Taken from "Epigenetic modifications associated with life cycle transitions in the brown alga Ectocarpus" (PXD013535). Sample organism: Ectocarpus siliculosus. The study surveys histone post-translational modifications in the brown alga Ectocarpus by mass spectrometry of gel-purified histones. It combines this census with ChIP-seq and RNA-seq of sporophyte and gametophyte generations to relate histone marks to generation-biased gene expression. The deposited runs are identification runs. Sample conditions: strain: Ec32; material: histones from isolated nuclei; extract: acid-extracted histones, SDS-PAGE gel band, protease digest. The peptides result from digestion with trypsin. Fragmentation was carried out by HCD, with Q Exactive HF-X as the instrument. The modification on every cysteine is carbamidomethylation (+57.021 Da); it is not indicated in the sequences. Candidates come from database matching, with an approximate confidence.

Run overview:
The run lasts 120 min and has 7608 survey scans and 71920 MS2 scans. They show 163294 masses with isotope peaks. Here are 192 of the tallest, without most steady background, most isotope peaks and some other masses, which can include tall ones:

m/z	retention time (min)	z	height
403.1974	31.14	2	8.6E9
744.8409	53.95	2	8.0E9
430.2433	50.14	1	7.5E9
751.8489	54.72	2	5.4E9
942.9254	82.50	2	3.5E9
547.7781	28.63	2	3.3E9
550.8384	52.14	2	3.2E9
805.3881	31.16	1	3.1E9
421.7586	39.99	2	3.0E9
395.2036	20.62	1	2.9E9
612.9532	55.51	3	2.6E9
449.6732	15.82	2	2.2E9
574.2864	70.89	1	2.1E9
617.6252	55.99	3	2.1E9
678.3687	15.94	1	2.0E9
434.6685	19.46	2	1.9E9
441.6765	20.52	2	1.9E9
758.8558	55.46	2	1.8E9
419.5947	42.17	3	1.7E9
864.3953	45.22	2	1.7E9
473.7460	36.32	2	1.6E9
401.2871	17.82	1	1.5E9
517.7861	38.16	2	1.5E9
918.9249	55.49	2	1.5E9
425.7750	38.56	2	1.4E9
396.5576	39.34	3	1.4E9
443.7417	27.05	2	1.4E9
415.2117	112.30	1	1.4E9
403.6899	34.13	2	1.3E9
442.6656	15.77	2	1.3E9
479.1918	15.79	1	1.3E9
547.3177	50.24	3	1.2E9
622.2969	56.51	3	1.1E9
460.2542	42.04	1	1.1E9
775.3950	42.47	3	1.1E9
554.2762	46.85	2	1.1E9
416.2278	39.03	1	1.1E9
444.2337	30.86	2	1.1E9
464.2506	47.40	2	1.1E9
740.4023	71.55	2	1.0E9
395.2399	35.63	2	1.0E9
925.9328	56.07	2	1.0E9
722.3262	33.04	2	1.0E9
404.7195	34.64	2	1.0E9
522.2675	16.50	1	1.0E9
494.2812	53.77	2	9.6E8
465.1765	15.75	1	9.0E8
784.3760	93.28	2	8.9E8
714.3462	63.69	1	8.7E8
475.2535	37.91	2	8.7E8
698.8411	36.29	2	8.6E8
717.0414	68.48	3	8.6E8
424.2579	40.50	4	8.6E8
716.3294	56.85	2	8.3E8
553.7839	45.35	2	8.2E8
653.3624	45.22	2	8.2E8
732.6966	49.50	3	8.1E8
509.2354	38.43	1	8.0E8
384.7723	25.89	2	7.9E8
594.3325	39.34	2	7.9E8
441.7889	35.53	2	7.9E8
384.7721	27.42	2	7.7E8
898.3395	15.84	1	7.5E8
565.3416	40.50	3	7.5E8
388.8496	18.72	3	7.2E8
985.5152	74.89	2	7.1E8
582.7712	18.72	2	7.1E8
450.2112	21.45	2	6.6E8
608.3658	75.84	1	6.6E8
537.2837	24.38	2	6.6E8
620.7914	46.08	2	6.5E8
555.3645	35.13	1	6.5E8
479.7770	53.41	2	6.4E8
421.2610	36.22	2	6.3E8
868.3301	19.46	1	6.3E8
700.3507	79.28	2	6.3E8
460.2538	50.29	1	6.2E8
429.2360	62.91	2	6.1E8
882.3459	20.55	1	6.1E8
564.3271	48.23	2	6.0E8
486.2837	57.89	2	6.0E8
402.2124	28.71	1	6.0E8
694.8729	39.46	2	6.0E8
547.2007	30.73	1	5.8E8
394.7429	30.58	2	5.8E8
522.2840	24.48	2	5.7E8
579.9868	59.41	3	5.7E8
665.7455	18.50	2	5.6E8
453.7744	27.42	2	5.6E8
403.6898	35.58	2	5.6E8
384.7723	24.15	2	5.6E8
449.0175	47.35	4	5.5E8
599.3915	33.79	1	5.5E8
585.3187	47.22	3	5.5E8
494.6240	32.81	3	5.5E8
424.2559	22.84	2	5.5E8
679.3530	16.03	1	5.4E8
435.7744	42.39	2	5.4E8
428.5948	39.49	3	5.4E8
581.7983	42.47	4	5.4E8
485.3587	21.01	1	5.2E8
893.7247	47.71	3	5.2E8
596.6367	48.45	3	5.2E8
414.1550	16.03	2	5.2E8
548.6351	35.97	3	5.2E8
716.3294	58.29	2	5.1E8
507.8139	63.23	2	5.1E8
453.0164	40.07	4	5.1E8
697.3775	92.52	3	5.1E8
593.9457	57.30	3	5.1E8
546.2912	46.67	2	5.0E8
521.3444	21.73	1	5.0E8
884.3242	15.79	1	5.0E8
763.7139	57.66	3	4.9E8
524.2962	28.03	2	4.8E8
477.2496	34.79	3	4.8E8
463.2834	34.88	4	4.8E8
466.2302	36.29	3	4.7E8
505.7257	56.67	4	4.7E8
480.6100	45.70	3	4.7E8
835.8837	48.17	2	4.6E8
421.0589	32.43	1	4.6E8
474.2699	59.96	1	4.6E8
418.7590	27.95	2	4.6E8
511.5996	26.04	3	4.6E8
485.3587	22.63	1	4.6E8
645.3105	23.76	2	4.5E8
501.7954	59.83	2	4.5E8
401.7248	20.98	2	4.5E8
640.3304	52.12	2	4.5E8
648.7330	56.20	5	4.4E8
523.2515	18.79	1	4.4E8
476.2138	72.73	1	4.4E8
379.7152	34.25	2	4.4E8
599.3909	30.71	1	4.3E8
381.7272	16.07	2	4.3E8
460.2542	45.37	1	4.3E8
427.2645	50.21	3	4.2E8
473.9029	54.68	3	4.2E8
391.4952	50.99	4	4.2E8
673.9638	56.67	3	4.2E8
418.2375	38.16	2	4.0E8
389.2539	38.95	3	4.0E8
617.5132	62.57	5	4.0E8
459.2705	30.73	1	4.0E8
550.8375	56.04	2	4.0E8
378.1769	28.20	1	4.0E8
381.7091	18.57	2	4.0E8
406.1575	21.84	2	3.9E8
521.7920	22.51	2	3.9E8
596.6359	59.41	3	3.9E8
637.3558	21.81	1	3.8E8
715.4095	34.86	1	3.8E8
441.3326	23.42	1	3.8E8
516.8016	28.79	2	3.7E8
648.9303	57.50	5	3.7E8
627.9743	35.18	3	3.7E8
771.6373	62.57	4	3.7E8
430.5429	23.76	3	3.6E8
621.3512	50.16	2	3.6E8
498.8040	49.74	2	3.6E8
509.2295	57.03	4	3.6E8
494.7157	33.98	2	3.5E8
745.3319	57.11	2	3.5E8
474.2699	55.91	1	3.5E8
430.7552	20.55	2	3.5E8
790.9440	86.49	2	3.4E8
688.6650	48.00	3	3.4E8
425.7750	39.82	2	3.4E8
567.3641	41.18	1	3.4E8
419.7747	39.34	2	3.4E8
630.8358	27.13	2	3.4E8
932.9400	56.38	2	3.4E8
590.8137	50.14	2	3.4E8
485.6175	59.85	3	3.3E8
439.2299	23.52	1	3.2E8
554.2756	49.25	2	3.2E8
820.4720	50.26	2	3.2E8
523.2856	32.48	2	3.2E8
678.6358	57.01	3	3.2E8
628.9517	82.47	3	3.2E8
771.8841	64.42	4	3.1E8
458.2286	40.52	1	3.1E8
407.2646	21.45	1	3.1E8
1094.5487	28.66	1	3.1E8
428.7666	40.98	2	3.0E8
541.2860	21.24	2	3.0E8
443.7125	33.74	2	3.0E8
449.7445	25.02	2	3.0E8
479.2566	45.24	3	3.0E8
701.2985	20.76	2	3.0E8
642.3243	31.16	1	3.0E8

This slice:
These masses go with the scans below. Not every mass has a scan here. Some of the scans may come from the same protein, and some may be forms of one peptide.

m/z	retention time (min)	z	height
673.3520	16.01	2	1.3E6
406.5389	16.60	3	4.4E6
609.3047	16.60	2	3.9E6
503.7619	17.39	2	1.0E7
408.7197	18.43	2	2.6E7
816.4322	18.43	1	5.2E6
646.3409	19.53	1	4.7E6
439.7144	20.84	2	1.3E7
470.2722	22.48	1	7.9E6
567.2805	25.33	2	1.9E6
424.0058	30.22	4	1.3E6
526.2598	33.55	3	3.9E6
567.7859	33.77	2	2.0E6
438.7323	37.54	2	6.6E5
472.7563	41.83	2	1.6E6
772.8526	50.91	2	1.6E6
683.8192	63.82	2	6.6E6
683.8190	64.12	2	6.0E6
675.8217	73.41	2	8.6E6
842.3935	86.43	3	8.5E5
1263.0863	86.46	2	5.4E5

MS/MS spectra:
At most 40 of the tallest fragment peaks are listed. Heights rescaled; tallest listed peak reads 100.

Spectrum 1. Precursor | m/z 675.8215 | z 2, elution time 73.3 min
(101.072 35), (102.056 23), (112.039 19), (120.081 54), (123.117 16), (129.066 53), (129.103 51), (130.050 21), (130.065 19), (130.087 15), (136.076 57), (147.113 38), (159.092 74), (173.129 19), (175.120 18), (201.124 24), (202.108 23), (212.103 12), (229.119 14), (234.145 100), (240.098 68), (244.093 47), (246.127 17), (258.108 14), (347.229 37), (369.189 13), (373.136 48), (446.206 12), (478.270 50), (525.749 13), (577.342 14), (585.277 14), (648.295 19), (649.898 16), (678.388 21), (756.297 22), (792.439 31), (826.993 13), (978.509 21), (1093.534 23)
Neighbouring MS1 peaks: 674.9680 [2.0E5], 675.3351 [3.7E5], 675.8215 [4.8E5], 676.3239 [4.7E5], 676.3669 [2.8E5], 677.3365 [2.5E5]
Peak identities: 147.113: y1; 234.145: y2; 347.229: y3; 478.270: y4; 577.342: y5; 678.388: y6; 978.509: y8; 1093.534: y9; 130.050: b1; 258.108: b2; 373.136: b3; 129.103: y1-H2O; 130.087: y1-NH3; 240.098: b2-H2O; 756.297: b6-H2O; 102.056: a1; 173.129: int. TV-CO; 201.124: int. TV; 244.093: int. QD; 446.206: int. NTVM; 101.072: immonium Q; 159.092: immonium W
Top hit: [Acetyl]-SQDWNTVMISK
Estimated probability: 99%
Source protein: Flagellar associated protein, transcriptional coactivator-like protein (Esi_0061_0121, D8LR14)

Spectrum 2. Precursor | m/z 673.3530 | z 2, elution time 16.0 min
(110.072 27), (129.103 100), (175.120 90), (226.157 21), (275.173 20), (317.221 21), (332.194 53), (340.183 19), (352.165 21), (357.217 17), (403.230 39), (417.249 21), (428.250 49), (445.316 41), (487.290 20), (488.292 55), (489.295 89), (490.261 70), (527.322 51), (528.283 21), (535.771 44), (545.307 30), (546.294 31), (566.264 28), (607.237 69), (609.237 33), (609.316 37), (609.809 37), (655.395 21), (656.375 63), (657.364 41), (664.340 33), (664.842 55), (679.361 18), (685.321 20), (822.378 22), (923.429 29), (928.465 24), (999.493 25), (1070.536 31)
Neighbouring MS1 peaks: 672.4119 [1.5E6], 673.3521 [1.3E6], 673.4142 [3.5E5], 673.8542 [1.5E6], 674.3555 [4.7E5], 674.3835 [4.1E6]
Peak identities: 175.120: y1; 928.465: y8; 999.493: y9; 1070.536: y10; 535.771: y10 2+; 609.316: y11 2+; 664.340: parent-H2O 2+; 664.842: parent-NH3 2+; 110.072: immonium H
Top hit: KFAAGENK[Methyl]SSHR
Estimated probability: 90%
Source protein: Flagellar associated protein, transcriptional coactivator-like protein (Esi_0061_0121, D8LR14)

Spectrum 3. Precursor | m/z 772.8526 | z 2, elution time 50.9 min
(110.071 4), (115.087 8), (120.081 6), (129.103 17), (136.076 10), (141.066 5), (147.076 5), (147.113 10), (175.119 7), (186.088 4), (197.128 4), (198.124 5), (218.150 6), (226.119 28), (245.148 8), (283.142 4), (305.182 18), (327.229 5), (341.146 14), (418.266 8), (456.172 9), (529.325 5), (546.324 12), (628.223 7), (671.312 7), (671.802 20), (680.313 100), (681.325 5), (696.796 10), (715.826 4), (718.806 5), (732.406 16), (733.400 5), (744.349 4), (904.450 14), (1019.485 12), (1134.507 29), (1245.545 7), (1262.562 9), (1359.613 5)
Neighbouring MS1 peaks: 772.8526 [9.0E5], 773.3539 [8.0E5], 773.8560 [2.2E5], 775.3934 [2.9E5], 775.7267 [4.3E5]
Peak identities: 147.113: y1; 218.150: y2; 305.182: y3; 418.266: y4; 546.324: y6; 732.406: y7; 904.450: y9; 1019.485: y10; 1134.507: y11; 1262.562: y12; 1359.613: y13; 680.313: y13 2+; 715.826: y14 2+; 744.349: y15 2+; 186.088: b3; 283.142: b4; 129.103: y1-H2O; 1245.545: y12-NH3; 671.312: y13-H2O 2+; 671.802: y13-NH3 2+; 198.124: int. PQ-CO; 226.119: int. PQ; 341.146: int. PQD; 456.172: int. PQDD; 628.223: int. PQDDGD
Top hit: GGAPQDDGDWGALSAK
Estimated probability: 99%
Source protein: Uncharacterized protein (Esi_0016_0182, D7FLN9)

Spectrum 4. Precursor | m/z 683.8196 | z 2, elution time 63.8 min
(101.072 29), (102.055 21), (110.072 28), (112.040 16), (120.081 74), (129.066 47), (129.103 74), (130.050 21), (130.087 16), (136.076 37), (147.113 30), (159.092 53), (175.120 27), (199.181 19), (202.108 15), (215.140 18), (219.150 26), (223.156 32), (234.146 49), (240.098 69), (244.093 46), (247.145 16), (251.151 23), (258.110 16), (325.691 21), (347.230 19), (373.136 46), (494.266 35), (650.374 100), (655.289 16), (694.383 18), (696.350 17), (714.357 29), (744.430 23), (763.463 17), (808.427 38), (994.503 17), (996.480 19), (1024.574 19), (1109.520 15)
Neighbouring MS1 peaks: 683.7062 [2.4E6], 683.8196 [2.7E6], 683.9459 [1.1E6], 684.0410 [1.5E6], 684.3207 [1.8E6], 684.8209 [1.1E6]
Compared with scan 1, this peptide measures about 16.00 Da heavier. Shared peaks include that scan's b1, b2, b3, y1, y2 and y3. Moved by the same mass: that scan's y4 to 494.266, y6 to 694.383, y8 to 994.503.
Peak identities: 147.113: y1; 234.146: y2; 347.230: y3; 494.266: y4; 694.383: y6; 808.427: y7; 994.503: y8; 130.050: b1; 258.110: b2; 373.136: b3; 129.103: y1-H2O; 130.087: y1-NH3; 744.430: y7-CH4SO; 240.098: b2-H2O; 102.055: a1; 101.072: immonium Q; 159.092: immonium W
Top hit: [Acetyl]-SQDWNTVM[Oxidation]ISK
Estimated probability: 99%
Source protein: Flagellar associated protein, transcriptional coactivator-like protein (Esi_0061_0121, D8LR14)
Looks chimeric with: HIQATYPTLNFLPHQLR, charge 3, m/z 683.71; its peaks: 175.120: y1; 251.151: b2; 650.374: y5; 714.357: b6; 763.463: y6; 1024.574: y8

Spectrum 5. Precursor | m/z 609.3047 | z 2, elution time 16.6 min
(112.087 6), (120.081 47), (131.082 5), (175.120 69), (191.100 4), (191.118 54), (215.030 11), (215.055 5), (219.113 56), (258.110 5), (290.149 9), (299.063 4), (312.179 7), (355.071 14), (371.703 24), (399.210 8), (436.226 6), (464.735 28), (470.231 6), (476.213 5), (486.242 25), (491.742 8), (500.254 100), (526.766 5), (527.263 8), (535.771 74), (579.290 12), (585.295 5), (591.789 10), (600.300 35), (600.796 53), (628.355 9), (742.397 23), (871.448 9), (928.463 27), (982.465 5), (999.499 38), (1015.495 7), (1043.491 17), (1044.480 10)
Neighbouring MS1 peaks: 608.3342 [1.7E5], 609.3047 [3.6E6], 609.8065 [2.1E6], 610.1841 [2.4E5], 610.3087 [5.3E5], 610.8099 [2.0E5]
Compared with scan 2, this peptide measures about 128.10 Da lighter. Shared peaks include that scan's y1, y8, y9 and y10 2+.
Peak identities: 175.120: y1; 312.179: y2; 399.210: y3; 486.242: y4; 628.355: y5; 742.397: y6; 371.703: y6 2+; 871.448: y7; 436.226: y7 2+; 928.463: y8; 464.735: y8 2+; 999.499: y9; 500.254: y9 2+; 535.771: y10 2+; 219.113: b2; 290.149: b3; 476.213: b5; 1043.491: b10; 982.465: y9-NH3; 491.742: y9-NH3 2+; 526.766: y10-H2O 2+; 527.263: y10-NH3 2+; 191.118: a2; 1015.495: a10; 600.300: parent-H2O 2+; 600.796: parent-NH3 2+; 258.110: int. AGE; 112.087: immonium R-NH3; 120.081: immonium F
Top hit: FAAGENK[Methyl]SSHR
Estimated probability: 99%
Source protein: Flagellar associated protein, transcriptional coactivator-like protein (Esi_0061_0121, D8LR14)

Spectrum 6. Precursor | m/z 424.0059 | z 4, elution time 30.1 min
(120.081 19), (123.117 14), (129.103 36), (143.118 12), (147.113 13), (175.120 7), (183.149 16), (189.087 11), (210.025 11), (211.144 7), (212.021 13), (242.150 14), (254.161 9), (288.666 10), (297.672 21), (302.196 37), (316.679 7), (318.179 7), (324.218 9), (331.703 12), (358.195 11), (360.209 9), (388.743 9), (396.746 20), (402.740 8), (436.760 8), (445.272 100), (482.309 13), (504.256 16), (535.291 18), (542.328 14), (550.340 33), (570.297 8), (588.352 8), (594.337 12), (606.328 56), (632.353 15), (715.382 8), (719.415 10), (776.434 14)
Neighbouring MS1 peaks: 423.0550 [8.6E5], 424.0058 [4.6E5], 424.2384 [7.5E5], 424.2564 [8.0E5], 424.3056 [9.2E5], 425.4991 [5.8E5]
Peak identities: 175.120: y1; 396.746: y7 2+; 445.272: y8 2+; 550.340: y10 2+; 254.161: b2; 594.337: b5; 297.672: b5 2+; 402.740: b7 2+; 436.760: y8-NH3 2+; 288.666: b5-H2O 2+; 535.291: int. PKPDP
Top hit: RPKPDPLPPVARPPR
Estimated probability: 90%
Source protein: Uncharacterized protein (Esi_0016_0182, D7FLN9)

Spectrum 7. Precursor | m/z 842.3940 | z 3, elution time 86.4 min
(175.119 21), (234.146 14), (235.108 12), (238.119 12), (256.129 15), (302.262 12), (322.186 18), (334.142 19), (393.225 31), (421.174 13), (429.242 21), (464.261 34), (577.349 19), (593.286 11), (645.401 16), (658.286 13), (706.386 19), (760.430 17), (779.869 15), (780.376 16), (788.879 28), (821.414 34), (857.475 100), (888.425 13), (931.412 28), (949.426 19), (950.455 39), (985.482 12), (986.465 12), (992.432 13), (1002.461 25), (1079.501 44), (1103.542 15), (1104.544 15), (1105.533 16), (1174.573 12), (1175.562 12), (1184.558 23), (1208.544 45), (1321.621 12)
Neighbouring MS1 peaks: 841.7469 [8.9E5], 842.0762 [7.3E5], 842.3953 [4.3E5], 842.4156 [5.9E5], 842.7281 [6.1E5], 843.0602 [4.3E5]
Peak identities: 175.119: y1; 322.186: y2; 393.225: y3; 464.261: y4; 577.349: y5; 706.386: y6; 821.414: y7; 950.455: y8; 1079.501: y9; 1208.544: y10; 1321.621: y11; 788.879: y14 2+; 1105.533: y21 2+; 780.376: y22 3+; 949.426: b10; 779.869: y14-H2O 2+; 658.286: b7-H2O; 931.412: b10-H2O; 235.108: int. FS; 238.119: int. PGT-H2O; 256.129: int. PGT
Top hit: EGEGVGFSSVPGTIEEEDELAAFR
Estimated probability: 99%
Source protein: Uncharacterized protein (Esi_0016_0182, D7FLN9)

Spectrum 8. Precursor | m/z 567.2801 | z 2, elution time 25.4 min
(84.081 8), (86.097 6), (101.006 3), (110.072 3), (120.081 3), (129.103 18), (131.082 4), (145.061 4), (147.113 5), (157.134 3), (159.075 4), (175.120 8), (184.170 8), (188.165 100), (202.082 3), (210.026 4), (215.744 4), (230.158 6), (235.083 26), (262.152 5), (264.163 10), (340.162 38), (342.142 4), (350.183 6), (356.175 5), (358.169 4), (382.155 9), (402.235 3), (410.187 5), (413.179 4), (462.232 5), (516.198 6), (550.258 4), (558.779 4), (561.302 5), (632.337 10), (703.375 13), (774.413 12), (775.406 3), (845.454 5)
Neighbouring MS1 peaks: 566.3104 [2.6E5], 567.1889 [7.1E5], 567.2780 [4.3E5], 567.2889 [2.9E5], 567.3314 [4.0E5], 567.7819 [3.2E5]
Peak identities: 175.120: y1; 262.152: y2; 462.232: y4; 561.302: y5; 632.337: y6; 703.375: y7; 774.413: y8; 845.454: y9; 145.061: b2; 202.082: b3; 342.142: b5-H2O; 413.179: b6-H2O
Top hit: SGGSAAAAVAESR
Estimated probability: 99%
Source protein: Uncharacterized protein (Esi_0016_0182, D7FLN9)

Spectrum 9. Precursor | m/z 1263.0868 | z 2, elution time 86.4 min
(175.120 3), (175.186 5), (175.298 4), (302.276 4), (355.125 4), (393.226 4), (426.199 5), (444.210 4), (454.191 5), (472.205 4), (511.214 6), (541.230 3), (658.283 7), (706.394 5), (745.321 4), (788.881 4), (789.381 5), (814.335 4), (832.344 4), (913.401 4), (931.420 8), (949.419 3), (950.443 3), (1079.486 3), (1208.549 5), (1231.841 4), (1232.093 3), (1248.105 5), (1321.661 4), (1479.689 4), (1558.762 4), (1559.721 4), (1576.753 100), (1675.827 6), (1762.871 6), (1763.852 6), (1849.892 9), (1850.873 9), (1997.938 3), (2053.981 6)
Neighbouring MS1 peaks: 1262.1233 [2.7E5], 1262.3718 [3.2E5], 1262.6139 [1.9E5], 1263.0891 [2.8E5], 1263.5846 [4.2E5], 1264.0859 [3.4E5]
Same neutral mass as scan 7, in a different charge state and at about the same time. Shared peaks include that scan's b10, y1, y3, y6, y10 and y14 2+.
Peak identities: 175.120: y1; 393.226: y3; 706.394: y6; 1208.549: y10; 1479.689: y13; 1576.753: y14; 788.881: y14 2+; 1675.827: y15; 1762.871: y16; 1849.892: y17; 2053.981: y19; 472.205: b5; 949.419: b10; 1558.762: y14-H2O; 1559.721: y14-NH3; 355.125: b4-H2O; 454.191: b5-H2O; 511.214: b6-H2O; 658.283: b7-H2O; 745.321: b8-H2O; 832.344: b9-H2O; 931.420: b10-H2O; 444.210: a5; 789.381: y14 2+ isotope
Top hit: EGEGVGFSSVPGTIEEEDELAAFR
Estimated probability: 99%
Source protein: Uncharacterized protein (Esi_0016_0182, D7FLN9)

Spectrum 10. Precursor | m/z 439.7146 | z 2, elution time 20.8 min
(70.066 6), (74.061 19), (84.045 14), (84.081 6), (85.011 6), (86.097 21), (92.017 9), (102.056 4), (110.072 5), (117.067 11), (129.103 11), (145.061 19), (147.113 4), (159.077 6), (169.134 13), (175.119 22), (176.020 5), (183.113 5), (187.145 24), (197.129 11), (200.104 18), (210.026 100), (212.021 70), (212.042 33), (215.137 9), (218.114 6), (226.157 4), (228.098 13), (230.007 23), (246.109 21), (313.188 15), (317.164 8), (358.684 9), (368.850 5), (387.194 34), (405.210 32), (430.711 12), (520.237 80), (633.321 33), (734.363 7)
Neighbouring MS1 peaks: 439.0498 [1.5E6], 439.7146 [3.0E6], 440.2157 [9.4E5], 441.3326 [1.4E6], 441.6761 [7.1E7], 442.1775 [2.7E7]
Peak identities: 175.119: y1; 405.210: y3; 520.237: y4; 633.321: y5; 317.164: y5 2+; 734.363: y6; 145.061: b2; 246.109: b3; 358.684: y6-H2O 2+; 228.098: b3-H2O; 117.067: a2; 218.114: a3; 430.711: parent-H2O 2+; 159.077: int. GT; 74.061: immonium T; 84.045: immonium E-H2O; 86.097: immonium L/I; 102.056: immonium E
Top hit: SGTLDTER
Estimated probability: 99%
Source protein: Flagellar associated protein, transcriptional coactivator-like protein (Esi_0061_0121, D8LR14)

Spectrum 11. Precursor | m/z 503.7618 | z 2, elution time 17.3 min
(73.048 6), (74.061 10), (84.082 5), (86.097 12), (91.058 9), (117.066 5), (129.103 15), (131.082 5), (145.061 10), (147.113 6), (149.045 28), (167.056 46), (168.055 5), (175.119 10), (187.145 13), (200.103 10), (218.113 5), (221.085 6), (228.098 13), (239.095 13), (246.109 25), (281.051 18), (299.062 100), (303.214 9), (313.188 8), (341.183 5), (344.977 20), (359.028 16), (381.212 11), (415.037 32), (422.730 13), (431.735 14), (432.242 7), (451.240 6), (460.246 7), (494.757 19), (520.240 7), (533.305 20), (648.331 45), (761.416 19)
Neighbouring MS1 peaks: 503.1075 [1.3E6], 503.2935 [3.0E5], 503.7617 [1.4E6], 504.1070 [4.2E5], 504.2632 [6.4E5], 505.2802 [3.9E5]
Against scan 10, the neutral mass is about 128.09 Da heavier. The peaks in common include scan 10's b2 and b3. Moved by the same mass, divided by the ion's charge: that scan's y1 to 303.214 (y2 here), y3 to 533.305 (y4 here), y4 to 648.331 (y5 here), y5 to 761.416 (y6 here), y5 2+ to 381.212 (y6 2+ here).
Peak identities: 147.113: y1; 303.214: y2; 533.305: y4; 648.331: y5; 761.416: y6; 381.212: y6 2+; 431.735: y7 2+; 460.246: y8 2+; 145.061: b2; 246.109: b3; 129.103: y1-H2O; 422.730: y7-H2O 2+; 451.240: y8-H2O 2+; 228.098: b3-H2O; 341.183: b4-H2O; 117.066: a2; 218.113: a3; 494.757: parent-H2O 2+; 74.061: immonium T; 84.082: immonium K-NH3; 86.097: immonium L/I
Top hit: SGTLDTERK
Estimated probability: 99%
Source protein: Flagellar associated protein, transcriptional coactivator-like protein (Esi_0061_0121, D8LR14)

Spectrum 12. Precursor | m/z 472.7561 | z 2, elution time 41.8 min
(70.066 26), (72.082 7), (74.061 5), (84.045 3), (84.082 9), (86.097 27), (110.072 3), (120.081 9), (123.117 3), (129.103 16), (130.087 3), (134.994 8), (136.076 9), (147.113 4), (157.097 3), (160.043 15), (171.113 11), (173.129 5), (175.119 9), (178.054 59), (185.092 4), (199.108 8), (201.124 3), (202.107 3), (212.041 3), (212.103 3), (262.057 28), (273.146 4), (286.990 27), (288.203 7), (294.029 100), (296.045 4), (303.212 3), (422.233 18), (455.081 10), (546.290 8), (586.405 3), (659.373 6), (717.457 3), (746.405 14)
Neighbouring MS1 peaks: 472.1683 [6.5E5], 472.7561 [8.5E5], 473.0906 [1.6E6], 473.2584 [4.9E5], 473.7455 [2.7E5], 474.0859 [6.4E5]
Peak identities: 175.119: y1; 288.203: y2; 546.290: y4; 659.373: y5; 746.405: y6; 422.233: y7 2+; 199.108: b2; 74.061: a1; 171.113: a2; 70.066: immonium P; 84.045: immonium E-H2O; 86.097: immonium L/I
Top hit: TPSLEEIR
Estimated probability: 99%
Source protein: Uncharacterized protein (Esi_0016_0182, D7FLN9)

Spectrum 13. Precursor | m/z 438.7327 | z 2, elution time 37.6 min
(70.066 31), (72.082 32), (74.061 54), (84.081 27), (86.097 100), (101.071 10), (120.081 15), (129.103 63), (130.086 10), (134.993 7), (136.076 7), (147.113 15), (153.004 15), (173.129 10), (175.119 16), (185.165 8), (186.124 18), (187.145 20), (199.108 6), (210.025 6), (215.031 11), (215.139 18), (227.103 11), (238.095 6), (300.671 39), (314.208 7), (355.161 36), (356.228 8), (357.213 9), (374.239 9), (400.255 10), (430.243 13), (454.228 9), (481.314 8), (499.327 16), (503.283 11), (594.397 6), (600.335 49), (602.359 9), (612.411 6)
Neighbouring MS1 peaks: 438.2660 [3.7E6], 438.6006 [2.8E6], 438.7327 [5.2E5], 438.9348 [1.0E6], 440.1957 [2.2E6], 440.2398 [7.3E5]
Peak identities: 175.119: y1; 173.129: a2; 70.066: immonium P; 86.097: immonium L/I; 120.081: immonium F
Top hit: LSDAFPAR
Estimated probability: 60%
Source protein: Uncharacterized protein (Esi_0016_0182, D7FLN9), if the peptide is right

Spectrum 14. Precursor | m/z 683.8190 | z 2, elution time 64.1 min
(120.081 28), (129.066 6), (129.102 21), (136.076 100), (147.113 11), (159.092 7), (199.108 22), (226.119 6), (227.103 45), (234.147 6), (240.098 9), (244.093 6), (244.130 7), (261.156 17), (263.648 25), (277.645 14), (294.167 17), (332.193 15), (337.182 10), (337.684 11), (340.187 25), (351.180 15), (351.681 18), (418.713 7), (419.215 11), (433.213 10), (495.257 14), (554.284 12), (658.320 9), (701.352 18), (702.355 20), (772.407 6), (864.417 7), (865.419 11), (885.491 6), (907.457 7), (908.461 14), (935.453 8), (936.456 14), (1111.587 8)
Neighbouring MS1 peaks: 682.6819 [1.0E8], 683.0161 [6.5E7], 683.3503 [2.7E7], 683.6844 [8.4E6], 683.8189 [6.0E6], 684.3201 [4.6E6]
Peak identities: 147.113: y1; 234.147: y2; 129.102: y1-H2O; 240.098: b2-H2O; 159.092: immonium W
Top hit: [Acetyl]-SQDWNTVM[Oxidation]ISK
Estimated probability: 60%
Source protein: Flagellar associated protein, transcriptional coactivator-like protein (Esi_0061_0121, D8LR14), if the peptide is right
Looks chimeric with: RHPYFYAPELLYYANK, charge 3, m/z 682.35; its peaks: 261.156: y2; 294.167: b2; 332.193: y3; 495.257: y4; 554.284: b4; 658.320: y5; 701.352: b5; 864.417: b6; 935.453: b7

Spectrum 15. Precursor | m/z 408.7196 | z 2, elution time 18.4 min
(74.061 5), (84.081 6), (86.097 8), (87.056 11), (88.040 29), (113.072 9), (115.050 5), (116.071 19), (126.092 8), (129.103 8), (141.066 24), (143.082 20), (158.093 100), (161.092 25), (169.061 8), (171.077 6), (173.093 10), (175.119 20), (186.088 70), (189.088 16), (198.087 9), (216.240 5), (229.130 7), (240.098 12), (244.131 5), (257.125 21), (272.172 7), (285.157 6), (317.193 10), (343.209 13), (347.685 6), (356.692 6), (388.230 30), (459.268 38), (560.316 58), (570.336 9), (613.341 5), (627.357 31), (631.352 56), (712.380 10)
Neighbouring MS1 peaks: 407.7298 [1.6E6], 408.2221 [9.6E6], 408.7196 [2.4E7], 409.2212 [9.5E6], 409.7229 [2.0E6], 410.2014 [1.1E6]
Peak identities: 175.119: y1; 317.193: y3; 388.230: y4; 459.268: y5; 560.316: y6; 631.352: y7; 186.088: b2; 257.125: b3; 613.341: y7-H2O; 169.061: b2-NH3; 240.098: b3-NH3; 87.056: a1; 158.093: a2; 229.130: a3; 143.082: int. AA; 173.093: int. AT; 244.131: int. AAT; 285.157: int. AAAA; 74.061: immonium T
Top hit: NAATAAAAR
Estimated probability: 99%
Source protein: Flagellar associated protein, transcriptional coactivator-like protein (Esi_0061_0121, D8LR14)

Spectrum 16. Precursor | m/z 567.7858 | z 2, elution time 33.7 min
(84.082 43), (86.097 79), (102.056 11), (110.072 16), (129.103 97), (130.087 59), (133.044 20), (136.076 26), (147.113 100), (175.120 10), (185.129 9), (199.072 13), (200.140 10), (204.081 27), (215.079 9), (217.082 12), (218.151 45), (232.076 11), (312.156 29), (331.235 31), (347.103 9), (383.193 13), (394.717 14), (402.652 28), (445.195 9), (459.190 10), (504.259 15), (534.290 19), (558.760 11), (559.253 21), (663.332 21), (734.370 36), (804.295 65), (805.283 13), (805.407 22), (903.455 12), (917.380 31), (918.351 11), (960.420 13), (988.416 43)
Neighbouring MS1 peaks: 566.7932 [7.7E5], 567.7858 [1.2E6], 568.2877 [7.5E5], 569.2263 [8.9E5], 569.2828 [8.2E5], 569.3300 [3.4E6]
Peak identities: 147.113: y1; 218.151: y2; 534.290: y6; 663.332: y7; 734.370: y8; 805.407: y9; 217.082: b2; 129.103: y1-H2O; 130.087: y1-NH3; 200.140: y2-H2O; 199.072: b2-H2O; 312.156: b3-H2O; 383.193: b4-H2O; 102.056: a1; 185.129: int. LA; 84.082: immonium K-NH3; 86.097: immonium L/I
Top hit: ESLAAEAASSAK
Estimated probability: 99%
Source protein: Uncharacterized protein (Esi_0016_0182, D7FLN9)

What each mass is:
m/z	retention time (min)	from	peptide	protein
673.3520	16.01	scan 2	KFAAGENK[Methyl]SSHR	Flagellar associated protein, transcriptional coactivator-like protein (D8LR14)
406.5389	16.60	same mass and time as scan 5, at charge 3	FAAGENK[Methyl]SSHR	Flagellar associated protein, transcriptional coactivator-like protein (D8LR14)
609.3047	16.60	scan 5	FAAGENK[Methyl]SSHR	Flagellar associated protein, transcriptional coactivator-like protein (D8LR14)
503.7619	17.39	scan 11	SGTLDTERK	Flagellar associated protein, transcriptional coactivator-like protein (D8LR14)
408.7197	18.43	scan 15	NAATAAAAR	Flagellar associated protein, transcriptional coactivator-like protein (D8LR14)
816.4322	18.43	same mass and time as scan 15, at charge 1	NAATAAAAR	Flagellar associated protein, transcriptional coactivator-like protein (D8LR14)
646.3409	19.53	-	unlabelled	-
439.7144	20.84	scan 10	SGTLDTER	Flagellar associated protein, transcriptional coactivator-like protein (D8LR14)
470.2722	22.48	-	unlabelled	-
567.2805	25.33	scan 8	SGGSAAAAVAESR	Uncharacterized protein (D7FLN9)
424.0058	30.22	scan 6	RPKPDPLPPVARPPR	Uncharacterized protein (D7FLN9)
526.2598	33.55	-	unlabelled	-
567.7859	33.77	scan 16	ESLAAEAASSAK	Uncharacterized protein (D7FLN9)
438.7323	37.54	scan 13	LSDAFPAR (uncertain)	Uncharacterized protein (D7FLN9), if the peptide is right
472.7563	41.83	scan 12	TPSLEEIR	Uncharacterized protein (D7FLN9)
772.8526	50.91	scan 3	GGAPQDDGDWGALSAK	Uncharacterized protein (D7FLN9)
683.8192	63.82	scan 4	[Acetyl]-SQDWNTVM[Oxidation]ISK	Flagellar associated protein, transcriptional coactivator-like protein (D8LR14)
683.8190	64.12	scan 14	[Acetyl]-SQDWNTVM[Oxidation]ISK (uncertain)	Flagellar associated protein, transcriptional coactivator-like protein (D8LR14), if the peptide is right
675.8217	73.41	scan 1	[Acetyl]-SQDWNTVMISK	Flagellar associated protein, transcriptional coactivator-like protein (D8LR14)
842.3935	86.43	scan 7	EGEGVGFSSVPGTIEEEDELAAFR	Uncharacterized protein (D7FLN9)
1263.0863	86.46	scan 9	EGEGVGFSSVPGTIEEEDELAAFR	Uncharacterized protein (D7FLN9)

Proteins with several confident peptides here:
- Scans 1, 2, 4, 5, 10, 11 and 15: 6 peptides of Flagellar associated protein, transcriptional coactivator-like protein (Esi_0061_0121, D8LR14). These scans cover residues 2-12 and 23-51 of its 139 residues. Scan 14 may belong here too.
- Scans 3, 6, 7, 8, 9, 12 and 16: 6 peptides of Uncharacterized protein (Esi_0016_0182, D7FLN9). These scans cover residues 49-63, 186-193, 242-253, 468-480, 491-514 and 557-572 of its 621 residues. Scan 13 may belong here too.